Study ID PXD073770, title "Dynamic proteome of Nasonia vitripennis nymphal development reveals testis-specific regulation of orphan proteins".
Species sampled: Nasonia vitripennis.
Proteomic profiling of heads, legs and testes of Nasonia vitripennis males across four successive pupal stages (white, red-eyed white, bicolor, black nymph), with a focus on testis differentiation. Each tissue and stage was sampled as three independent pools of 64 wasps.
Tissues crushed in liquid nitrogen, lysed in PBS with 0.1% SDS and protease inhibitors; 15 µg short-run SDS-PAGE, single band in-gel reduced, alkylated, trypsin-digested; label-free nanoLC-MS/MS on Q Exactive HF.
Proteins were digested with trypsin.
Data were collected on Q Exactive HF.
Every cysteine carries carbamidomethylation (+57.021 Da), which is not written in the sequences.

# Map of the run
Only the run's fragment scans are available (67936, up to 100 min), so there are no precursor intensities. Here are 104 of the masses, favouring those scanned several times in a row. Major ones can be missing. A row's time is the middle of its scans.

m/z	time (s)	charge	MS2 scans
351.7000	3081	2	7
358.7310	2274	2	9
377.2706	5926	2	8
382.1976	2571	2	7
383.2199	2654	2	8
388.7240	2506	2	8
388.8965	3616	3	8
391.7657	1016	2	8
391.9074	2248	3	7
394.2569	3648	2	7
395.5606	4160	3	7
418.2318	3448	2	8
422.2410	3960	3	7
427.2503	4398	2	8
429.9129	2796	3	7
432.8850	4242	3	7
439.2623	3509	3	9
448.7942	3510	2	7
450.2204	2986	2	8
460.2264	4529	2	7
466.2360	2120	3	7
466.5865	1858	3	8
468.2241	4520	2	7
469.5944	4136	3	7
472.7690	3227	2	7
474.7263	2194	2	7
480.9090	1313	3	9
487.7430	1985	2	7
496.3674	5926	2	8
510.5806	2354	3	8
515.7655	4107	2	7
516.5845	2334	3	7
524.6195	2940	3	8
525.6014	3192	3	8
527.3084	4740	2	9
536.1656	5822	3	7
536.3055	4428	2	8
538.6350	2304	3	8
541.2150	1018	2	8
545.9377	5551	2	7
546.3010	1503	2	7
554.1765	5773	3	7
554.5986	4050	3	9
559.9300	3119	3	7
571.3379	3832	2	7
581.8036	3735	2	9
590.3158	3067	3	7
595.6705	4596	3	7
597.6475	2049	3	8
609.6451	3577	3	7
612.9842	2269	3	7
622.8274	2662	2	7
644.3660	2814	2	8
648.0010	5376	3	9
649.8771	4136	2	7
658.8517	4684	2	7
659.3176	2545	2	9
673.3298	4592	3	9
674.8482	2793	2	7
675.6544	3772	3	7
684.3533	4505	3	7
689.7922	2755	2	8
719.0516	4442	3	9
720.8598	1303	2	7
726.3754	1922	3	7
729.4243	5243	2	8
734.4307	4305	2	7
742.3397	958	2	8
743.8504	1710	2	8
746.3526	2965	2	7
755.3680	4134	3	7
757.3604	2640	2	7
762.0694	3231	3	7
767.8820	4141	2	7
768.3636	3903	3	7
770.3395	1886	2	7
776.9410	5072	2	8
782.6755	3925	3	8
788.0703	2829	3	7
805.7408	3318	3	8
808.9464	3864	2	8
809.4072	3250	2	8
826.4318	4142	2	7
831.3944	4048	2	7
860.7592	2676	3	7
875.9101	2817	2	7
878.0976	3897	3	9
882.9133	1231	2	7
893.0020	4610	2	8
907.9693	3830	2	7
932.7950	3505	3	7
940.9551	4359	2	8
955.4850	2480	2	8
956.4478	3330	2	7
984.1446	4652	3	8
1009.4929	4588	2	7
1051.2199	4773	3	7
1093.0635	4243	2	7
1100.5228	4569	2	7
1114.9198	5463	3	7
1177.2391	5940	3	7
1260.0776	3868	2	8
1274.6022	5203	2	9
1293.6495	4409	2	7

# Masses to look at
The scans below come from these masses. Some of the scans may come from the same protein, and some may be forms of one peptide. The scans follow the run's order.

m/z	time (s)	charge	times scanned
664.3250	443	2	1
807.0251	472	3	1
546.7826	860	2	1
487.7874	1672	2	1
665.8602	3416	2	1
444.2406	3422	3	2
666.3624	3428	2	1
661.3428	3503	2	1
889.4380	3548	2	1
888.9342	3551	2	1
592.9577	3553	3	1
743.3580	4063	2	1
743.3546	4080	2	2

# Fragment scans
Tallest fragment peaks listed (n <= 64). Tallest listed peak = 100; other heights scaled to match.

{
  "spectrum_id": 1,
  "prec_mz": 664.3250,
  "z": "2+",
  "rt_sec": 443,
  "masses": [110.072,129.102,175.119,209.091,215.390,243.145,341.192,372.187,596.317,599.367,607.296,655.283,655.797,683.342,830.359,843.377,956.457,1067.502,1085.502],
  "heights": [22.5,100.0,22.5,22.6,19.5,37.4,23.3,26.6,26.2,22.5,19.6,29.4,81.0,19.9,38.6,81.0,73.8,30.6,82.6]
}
Matched peaks: 110.07 imm H | 129.10 y(1)-H2O | 243.15 b(2) | 341.19 y(3) | 372.19 b(3) | 596.32 y(6) | 607.30 y(11)++ | 683.34 y(7) | 843.38 y(8) | 956.46 y(9) | 1067.50 y(10)-H2O | 1085.50 y(10)
Top hit: NKELCSGPTHGK
Conf.: high, 99%

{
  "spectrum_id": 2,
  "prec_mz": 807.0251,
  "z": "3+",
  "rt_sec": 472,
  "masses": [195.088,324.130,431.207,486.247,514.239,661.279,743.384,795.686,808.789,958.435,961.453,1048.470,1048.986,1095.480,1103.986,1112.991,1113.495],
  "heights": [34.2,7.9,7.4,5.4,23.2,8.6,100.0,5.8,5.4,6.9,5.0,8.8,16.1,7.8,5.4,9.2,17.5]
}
Matched peaks: 195.09 b(2) | 324.13 b(3) | 958.44 y(10) | 1048.47 y(21)++ | 1095.48 y(11) | 1103.99 y(22)-H2O++ | 1112.99 y(22)++ | 1113.50 y(22)++ M+1
Top hit: GHESSSASIHTETHSSSSTSTSSK
Conf.: low, 60%

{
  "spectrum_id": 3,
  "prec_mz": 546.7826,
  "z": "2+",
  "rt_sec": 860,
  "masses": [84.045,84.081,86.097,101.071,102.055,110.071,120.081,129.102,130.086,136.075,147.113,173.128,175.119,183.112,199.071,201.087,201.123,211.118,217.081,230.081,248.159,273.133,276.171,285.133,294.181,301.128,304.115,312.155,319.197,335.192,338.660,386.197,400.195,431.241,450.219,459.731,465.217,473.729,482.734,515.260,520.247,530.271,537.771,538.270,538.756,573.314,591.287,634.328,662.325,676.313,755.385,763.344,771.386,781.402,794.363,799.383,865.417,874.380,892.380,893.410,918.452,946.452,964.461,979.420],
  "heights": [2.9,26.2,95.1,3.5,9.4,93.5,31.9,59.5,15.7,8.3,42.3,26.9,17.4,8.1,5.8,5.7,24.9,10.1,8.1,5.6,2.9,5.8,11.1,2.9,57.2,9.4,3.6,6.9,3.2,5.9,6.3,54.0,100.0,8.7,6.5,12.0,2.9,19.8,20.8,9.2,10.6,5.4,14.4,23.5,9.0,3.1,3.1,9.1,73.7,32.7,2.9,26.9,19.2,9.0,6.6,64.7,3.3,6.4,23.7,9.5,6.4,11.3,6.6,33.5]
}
Matched peaks: 84.05 imm E-H2O | 84.08 imm K-NH3 | 102.06 imm E | 110.07 imm H | 120.08 imm F | 129.10 y(1)-H2O | 130.09 y(1)-NH3 | 136.08 imm Y | 147.11 y(1) | 201.09 internal EA | 211.12 b(2)-NH3 | 276.17 y(2)-H2O | 285.13 internal HF | 294.18 y(2) | 400.20 b(7)++ | 431.24 y(3) | 465.22 b(8)-NH3++ | 473.73 b(8)++ | 520.25 b(4) | 537.77 prec-H2O++ | 538.27 prec-NH3++ | 573.31 y(5) | 591.29 b(5) | 634.33 a(6) | 662.33 b(6) | 771.39 a(7) | 799.38 b(7) | 865.42 y(7) | 918.45 a(8) | 946.45 b(8)
Top hit: ARYEAAHFK
Conf.: high, 99%

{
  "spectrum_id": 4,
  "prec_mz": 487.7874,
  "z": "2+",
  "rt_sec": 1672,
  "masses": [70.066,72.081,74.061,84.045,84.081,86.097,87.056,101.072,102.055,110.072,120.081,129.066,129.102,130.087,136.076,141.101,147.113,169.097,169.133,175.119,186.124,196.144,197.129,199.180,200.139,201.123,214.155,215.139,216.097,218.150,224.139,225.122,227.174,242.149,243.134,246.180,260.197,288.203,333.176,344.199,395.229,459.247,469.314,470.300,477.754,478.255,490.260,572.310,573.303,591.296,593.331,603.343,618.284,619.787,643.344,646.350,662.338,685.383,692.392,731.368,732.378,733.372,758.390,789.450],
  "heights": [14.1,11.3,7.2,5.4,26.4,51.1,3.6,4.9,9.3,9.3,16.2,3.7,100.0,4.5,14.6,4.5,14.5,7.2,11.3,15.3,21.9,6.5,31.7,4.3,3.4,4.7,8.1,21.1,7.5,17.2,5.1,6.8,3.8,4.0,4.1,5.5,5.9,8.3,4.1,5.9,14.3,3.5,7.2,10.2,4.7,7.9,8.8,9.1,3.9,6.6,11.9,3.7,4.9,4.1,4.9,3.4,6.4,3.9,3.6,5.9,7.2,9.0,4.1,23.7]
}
Matched peaks: 70.07 imm P | 72.08 imm V | 84.08 imm K-NH3 | 86.10 imm L/I | 120.08 imm F | 129.10 y(1)-H2O | 130.09 y(1)-NH3 | 147.11 y(1) | 169.10 b(2)-NH3 | 186.12 b(2) | 200.14 y(2)-H2O | 201.12 y(2)-NH3 | 218.15 y(2) | 333.18 y(3) | 344.20 internal PVF | 395.23 y(7)++ | 572.31 internal PVFLD | 593.33 y(5) | 643.34 internal PVFLDA | 692.39 y(6) | 789.45 y(7)
Top hit: GKPVFLDAK
Conf.: high, 99%

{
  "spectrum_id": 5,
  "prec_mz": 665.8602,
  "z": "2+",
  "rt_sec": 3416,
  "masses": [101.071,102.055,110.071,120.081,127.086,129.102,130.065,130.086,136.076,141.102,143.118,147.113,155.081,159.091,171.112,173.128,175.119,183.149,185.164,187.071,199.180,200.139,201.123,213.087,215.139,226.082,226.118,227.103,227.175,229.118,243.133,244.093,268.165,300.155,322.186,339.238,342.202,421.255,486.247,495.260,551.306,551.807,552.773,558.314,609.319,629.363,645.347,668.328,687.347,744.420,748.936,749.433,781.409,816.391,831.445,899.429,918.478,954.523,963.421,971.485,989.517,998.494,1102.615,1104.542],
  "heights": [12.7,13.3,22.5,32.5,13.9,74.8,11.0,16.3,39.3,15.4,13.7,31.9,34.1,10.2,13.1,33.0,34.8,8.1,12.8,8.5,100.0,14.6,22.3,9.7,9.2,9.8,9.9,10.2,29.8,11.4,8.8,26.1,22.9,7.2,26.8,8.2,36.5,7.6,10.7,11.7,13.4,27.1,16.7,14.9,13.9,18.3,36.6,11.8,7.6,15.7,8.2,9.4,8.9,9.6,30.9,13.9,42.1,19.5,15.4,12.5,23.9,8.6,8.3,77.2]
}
Matched peaks: 110.07 imm H | 120.08 imm F | 175.12 y(1) | 187.07 internal DA | 199.18 a(2) | 201.12 internal LD-CO | 227.18 b(2) | 229.12 internal LD | 300.16 internal LDA | 322.19 y(2) | 342.20 b(3) | 421.26 y(3) | 495.26 y(9)++ | 552.77 y(10)++ | 558.31 y(4) | 609.32 y(11)++ | 645.35 y(5) | 744.42 y(6) | 831.45 y(7) | 918.48 y(8) | 989.52 y(9) | 1104.54 y(10)
Top hit: LLDASSVSHVFR
Conf.: high, 99%

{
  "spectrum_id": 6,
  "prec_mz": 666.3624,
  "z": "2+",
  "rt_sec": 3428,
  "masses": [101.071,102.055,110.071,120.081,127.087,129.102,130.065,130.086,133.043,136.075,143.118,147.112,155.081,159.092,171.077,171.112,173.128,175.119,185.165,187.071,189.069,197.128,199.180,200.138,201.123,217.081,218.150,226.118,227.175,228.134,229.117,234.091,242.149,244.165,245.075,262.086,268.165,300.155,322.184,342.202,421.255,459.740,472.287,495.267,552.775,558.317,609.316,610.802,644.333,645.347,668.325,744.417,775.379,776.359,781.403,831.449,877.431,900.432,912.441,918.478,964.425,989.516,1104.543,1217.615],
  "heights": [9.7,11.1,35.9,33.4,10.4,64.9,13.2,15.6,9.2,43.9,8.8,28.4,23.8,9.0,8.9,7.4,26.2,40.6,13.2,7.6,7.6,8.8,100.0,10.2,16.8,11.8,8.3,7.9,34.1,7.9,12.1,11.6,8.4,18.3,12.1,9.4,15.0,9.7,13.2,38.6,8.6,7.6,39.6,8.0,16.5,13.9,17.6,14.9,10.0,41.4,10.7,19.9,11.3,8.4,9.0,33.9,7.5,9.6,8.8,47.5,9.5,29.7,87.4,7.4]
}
Matched peaks: 110.07 imm H | 120.08 imm F | 175.12 y(1) | 187.07 internal DA | 199.18 a(2) | 201.12 internal LD-CO | 227.18 b(2) | 229.12 internal LD | 300.16 internal LDA | 322.18 y(2) | 342.20 b(3) | 421.26 y(3) | 459.74 y(8)++ | 552.78 y(10)++ | 558.32 y(4) | 609.32 y(11)++ | 645.35 y(5) | 744.42 y(6) | 831.45 y(7) | 918.48 y(8) | 989.52 y(9) | 1104.54 y(10) | 1217.62 y(11)
Top hit: LLDASSVSHVFR as its M+1 isotope
Conf.: high, 99%

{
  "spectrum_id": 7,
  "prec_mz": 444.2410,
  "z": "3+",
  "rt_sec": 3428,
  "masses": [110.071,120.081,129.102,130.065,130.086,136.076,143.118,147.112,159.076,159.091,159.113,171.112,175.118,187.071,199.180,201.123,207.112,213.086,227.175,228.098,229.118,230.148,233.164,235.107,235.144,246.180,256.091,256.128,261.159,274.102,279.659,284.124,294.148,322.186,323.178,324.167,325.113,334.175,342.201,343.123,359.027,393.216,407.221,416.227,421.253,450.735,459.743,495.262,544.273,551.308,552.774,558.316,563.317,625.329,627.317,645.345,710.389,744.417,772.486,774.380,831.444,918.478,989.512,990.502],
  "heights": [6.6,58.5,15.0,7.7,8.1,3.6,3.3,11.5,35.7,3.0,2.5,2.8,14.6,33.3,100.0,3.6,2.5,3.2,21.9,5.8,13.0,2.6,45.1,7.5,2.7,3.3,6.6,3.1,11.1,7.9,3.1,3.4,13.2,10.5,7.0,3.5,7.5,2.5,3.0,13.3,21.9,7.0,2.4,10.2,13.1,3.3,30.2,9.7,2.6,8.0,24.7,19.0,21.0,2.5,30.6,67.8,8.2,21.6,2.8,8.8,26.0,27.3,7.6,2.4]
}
The same neutral mass as scan 5, in a different charge state and at about the same time. Recurring here: scan 5's y(4), y(5), y(6), y(7), y(8), y(9), y(9)++ and y(10)++.
Matched peaks: 110.07 imm H | 120.08 imm F | 159.08 internal AS | 175.12 y(1) | 187.07 internal DA | 199.18 a(2) | 201.12 internal LD-CO | 227.18 b(2) | 229.12 internal LD | 256.09 internal DAS-H2O | 274.10 internal DAS | 279.66 y(4)++ | 322.19 y(2) | 323.18 y(5)++ | 324.17 internal VSH | 342.20 b(3) | 407.22 y(7)-H2O++ | 416.23 y(7)++ | 421.25 y(3) | 450.74 y(8)-H2O++ | 459.74 y(8)++ | 495.26 y(9)++ | 552.77 y(10)++ | 558.32 y(4) | 645.35 y(5) | 744.42 y(6) | 831.44 y(7) | 918.48 y(8) | 989.51 y(9)
Top hit: LLDASSVSHVFR
Conf.: high, 99%

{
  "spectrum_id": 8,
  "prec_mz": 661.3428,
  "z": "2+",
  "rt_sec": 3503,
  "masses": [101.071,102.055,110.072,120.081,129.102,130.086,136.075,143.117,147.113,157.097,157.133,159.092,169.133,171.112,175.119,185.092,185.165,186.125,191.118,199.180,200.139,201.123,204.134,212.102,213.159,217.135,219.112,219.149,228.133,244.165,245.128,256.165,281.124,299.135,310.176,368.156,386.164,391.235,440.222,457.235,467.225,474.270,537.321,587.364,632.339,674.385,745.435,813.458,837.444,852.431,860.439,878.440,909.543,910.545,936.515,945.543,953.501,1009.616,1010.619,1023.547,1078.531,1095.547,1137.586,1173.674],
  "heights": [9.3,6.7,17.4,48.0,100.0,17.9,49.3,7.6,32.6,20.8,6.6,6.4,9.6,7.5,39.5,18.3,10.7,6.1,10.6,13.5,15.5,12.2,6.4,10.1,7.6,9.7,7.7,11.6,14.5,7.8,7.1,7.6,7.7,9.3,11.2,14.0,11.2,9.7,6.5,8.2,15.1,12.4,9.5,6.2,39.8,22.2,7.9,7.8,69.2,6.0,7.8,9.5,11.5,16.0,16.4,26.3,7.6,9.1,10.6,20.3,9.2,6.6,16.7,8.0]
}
Matched peaks: 136.08 imm Y | 157.10 a(2) | 175.12 y(1) | 185.09 b(2) | 281.12 b(3)-H2O | 299.14 b(3) | 368.16 b(4)-H2O | 386.16 b(4) | 457.24 y(4)-NH3 | 467.23 b(5)-H2O | 474.27 y(4) | 674.39 y(6) | 837.44 y(7) | 936.52 y(8) | 1023.55 y(9) | 1137.59 y(10)
Top hit: SPNSVYSLALDR
Conf.: high, 99%

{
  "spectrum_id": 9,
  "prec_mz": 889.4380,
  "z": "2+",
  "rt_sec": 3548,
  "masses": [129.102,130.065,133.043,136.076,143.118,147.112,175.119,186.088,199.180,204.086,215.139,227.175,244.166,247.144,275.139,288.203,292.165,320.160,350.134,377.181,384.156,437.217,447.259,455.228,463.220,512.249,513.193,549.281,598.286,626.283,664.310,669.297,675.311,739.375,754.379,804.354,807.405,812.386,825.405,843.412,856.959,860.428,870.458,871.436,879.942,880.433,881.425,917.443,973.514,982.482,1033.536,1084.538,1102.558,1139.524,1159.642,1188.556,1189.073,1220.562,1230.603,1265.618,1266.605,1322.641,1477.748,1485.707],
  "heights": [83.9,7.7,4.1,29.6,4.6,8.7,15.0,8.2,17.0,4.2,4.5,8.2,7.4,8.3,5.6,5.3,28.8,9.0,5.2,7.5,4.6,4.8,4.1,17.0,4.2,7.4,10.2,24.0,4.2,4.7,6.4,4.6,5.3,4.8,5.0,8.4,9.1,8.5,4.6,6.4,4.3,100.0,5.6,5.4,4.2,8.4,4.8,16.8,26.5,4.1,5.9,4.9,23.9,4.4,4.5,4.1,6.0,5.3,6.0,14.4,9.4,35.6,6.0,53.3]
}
Matched peaks: 133.04 imm C(cam) | 136.08 imm Y | 175.12 y(1) | 215.14 internal TL | 275.14 b(2)-NH3 | 292.17 b(2) | 350.13 internal GYE | 384.16 internal YGY | 437.22 b(3)-H2O | 455.23 b(3) | 463.22 internal GYEI | 512.25 b(4) | 549.28 y(4) | 664.31 y(5) | 675.31 b(5) | 804.35 b(6) | 807.41 y(13)++ | 843.41 y(7)-NH3 | 860.43 y(7) | 880.43 prec-NH3++ | 917.44 b(7) | 973.51 y(8) | 1084.54 y(9)-H2O | 1102.56 y(9) | 1265.62 y(10) | 1322.64 y(11) | 1485.71 y(12)
Top hit: YKYGYEIPVDTLCR as its M+1 isotope
Conf.: high, 99%

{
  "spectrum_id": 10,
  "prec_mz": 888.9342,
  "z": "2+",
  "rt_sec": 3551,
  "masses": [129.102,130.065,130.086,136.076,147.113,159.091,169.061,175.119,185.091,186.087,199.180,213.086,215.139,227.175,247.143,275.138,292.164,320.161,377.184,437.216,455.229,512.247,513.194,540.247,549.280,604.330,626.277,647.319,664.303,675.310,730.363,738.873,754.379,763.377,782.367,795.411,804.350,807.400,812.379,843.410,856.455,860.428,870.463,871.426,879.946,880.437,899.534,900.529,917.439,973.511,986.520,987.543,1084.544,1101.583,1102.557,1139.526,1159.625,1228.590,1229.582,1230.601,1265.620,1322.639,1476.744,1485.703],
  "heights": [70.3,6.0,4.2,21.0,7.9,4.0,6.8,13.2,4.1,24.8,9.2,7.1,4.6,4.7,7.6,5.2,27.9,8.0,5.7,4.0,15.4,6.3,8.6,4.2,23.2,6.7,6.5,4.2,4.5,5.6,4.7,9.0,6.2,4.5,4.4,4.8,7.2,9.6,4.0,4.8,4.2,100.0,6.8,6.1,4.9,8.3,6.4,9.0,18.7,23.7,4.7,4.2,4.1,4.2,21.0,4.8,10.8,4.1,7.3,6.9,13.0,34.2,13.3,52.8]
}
Matched peaks: 136.08 imm Y | 175.12 y(1) | 215.14 internal TL | 275.14 b(2)-NH3 | 292.16 b(2) | 437.22 b(3)-H2O | 455.23 b(3) | 512.25 b(4) | 513.19 internal YGYE | 549.28 y(4) | 647.32 a(5) | 664.30 y(5) | 675.31 b(5) | 763.38 y(6) | 804.35 b(6) | 807.40 y(13)++ | 843.41 y(7)-NH3 | 860.43 y(7) | 917.44 b(7) | 973.51 y(8) | 1084.54 y(9)-H2O | 1102.56 y(9) | 1228.59 b(10) | 1265.62 y(10) | 1322.64 y(11) | 1485.70 y(12)
Top hit: YKYGYEIPVDTLCR
Conf.: high, 99%

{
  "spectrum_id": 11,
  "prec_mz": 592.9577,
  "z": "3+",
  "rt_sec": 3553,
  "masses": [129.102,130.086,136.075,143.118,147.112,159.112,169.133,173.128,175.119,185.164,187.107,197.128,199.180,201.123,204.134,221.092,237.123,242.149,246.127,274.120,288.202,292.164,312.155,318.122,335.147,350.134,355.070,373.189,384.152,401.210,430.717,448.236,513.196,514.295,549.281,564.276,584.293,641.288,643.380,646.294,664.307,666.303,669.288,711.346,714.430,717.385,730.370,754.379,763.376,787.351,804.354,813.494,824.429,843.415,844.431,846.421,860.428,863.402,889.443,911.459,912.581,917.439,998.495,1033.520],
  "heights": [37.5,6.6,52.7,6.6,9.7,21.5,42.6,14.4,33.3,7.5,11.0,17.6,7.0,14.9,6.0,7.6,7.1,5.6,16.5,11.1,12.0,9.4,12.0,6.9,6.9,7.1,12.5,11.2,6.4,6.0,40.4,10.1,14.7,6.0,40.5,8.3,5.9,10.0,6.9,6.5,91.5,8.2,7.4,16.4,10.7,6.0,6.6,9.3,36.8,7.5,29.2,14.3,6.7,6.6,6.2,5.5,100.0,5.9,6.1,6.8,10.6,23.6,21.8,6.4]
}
The same neutral mass as scan 10, at another charge and at about the same time. Shared peaks include scan 10's b(2), b(6), b(7), y(1), y(4), y(5), y(6) and y(7).
Matched peaks: 136.08 imm Y | 169.13 internal PV-CO | 175.12 y(1) | 197.13 internal PV | 221.09 internal YG | 246.13 internal LC-CO | 274.12 internal LC | 292.16 b(2) | 312.16 internal PVD | 318.12 y(2)-NH3 | 335.15 y(2) | 350.13 internal GYE | 373.19 y(6)-H2O++ | 384.15 internal YGY | 430.72 y(7)++ | 448.24 y(3) | 513.20 internal YGYE | 549.28 y(4) | 646.29 y(5)-H2O | 664.31 y(5) | 763.38 y(6) | 804.35 b(6) | 860.43 y(7) | 889.44 a(7) | 917.44 b(7)
Top hit: YKYGYEIPVDTLCR
Conf.: high, 99%

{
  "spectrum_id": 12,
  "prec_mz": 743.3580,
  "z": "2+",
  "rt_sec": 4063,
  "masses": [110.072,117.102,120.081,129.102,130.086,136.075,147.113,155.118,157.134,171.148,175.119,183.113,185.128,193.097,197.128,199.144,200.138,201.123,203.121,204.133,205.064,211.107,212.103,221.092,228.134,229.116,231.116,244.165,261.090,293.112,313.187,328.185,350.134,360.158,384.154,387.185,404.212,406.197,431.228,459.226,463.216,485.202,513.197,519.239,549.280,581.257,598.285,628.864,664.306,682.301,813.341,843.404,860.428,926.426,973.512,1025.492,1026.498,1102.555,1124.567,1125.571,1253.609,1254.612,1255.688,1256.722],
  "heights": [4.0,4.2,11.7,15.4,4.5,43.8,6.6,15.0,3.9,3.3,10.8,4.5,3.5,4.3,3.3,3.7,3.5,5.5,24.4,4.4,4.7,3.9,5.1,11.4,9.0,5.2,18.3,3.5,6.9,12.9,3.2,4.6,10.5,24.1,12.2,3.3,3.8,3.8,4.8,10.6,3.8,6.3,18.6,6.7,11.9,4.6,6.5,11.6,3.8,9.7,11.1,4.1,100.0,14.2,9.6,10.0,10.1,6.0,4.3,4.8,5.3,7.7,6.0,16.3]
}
Against scan 11, the neutral mass is about 291.15 Da lighter. The peaks in common include that scan's y(1), y(4), y(5) and y(7). Moved by the same mass: that scan's b(6) to 513.20 (b(4) here).
Matched peaks: 136.08 imm Y | 175.12 y(1) | 193.10 a(2) | 221.09 b(2) | 350.13 internal GYE | 384.15 b(3) | 406.20 internal YEI | 463.22 internal GYEI | 485.20 a(4) | 513.20 b(4) | 549.28 y(4) | 664.31 y(5) | 843.40 y(7)-NH3 | 860.43 y(7) | 973.51 y(8) | 1102.56 y(9)
Top hit: YGYEIPVDTLCR
Conf.: high, 99%
Further peaks fit a co-eluting peptide: VMEVVIMYDQEK [z=2] - 147.11 y(1) | 231.12 b(2) | 360.16 b(3) | 404.21 y(3) | 459.23 b(4) | 519.24 y(4) | 682.30 y(5) | 813.34 y(6) | 926.43 y(7) | 1025.49 y(8) | 1124.57 y(9) | 1253.61 y(10)

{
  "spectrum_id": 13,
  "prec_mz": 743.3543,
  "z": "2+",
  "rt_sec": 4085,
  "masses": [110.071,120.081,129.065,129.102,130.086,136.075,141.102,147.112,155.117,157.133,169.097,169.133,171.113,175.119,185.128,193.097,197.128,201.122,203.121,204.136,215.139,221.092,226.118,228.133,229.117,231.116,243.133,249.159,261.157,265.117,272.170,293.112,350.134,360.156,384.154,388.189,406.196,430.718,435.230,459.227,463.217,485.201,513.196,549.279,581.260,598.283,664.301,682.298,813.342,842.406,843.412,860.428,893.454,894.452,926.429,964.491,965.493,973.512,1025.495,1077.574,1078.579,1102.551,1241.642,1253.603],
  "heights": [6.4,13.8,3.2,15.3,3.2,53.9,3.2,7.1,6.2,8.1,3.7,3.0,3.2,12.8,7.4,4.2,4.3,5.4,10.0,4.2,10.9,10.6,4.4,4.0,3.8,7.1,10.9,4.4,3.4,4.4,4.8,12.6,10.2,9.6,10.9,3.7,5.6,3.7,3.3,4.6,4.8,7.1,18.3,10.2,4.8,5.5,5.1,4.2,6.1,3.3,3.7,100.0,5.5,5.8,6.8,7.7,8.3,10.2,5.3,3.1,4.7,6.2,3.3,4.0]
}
The same precursor as scan 12 and at about the same time. Recurring here: scan 12's b(3), b(4), y(1), y(4), y(5), y(7), y(8) and y(9).
Matched peaks: 136.08 imm Y | 169.13 internal PV-CO | 175.12 y(1) | 193.10 a(2) | 197.13 internal PV | 215.14 internal TL | 221.09 b(2) | 243.13 internal EI | 265.12 internal YE-CO | 293.11 internal YE | 350.13 internal GYE | 384.15 b(3) | 388.19 internal YEI-H2O | 406.20 internal YEI | 430.72 y(7)++ | 463.22 internal GYEI | 485.20 a(4) | 513.20 b(4) | 549.28 y(4) | 664.30 y(5) | 860.43 y(7) | 973.51 y(8) | 1102.55 y(9)
Top hit: YGYEIPVDTLCR
Conf.: high, 99%
Further peaks fit a co-eluting peptide: VMEVVIMYDQEK [z=2] - 147.11 y(1) | 231.12 b(2) | 360.16 b(3) | 459.23 b(4) | 682.30 y(5) | 813.34 y(6) | 926.43 y(7) | 1025.50 y(8) | 1253.60 y(10)

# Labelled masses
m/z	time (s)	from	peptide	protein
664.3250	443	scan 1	NKELCSGPTHGK	Integrin beta (A0A7M7G6Q6)
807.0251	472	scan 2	GHESSSASIHTETHSSSSTSTSSK (uncertain)	Integrin beta (A0A7M7G6Q6), if the peptide is right
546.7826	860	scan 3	ARYEAAHFK	Proteasome subunit alpha type (A0A7M7G8I1)
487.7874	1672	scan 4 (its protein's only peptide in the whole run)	GKPVFLDAK	Transmembrane protein 70 homolog, mitochondrial (A0A7M7GE93) (rests on one peptide)
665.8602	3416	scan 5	LLDASSVSHVFR	Proteasome subunit alpha type (A0A7M7G8I1)
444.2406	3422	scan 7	LLDASSVSHVFR	Proteasome subunit alpha type (A0A7M7G8I1)
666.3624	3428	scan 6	LLDASSVSHVFR as its M+1 isotope	Proteasome subunit alpha type (A0A7M7G8I1)
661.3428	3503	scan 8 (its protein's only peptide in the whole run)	SPNSVYSLALDR	Mitochondrial import inner membrane translocase subunit Tim21 (A0A7M7Q1H9) (rests on one peptide)
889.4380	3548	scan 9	YKYGYEIPVDTLCR as its M+1 isotope	Proteasome subunit alpha type (A0A7M7G8I1)
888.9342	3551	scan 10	YKYGYEIPVDTLCR	Proteasome subunit alpha type (A0A7M7G8I1)
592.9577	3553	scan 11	YKYGYEIPVDTLCR	Proteasome subunit alpha type (A0A7M7G8I1)
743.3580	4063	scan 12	YGYEIPVDTLCR	Proteasome subunit alpha type (A0A7M7G8I1)
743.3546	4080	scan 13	YGYEIPVDTLCR	Proteasome subunit alpha type (A0A7M7G8I1)

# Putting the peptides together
- Scans 3, 5, 6, 7, 9, 10, 11, 12 and 13: 4 peptides of Proteasome subunit alpha type (100118195, A0A7M7G8I1). These scans cover residues 60-71 and 94-116 of its 246 residues.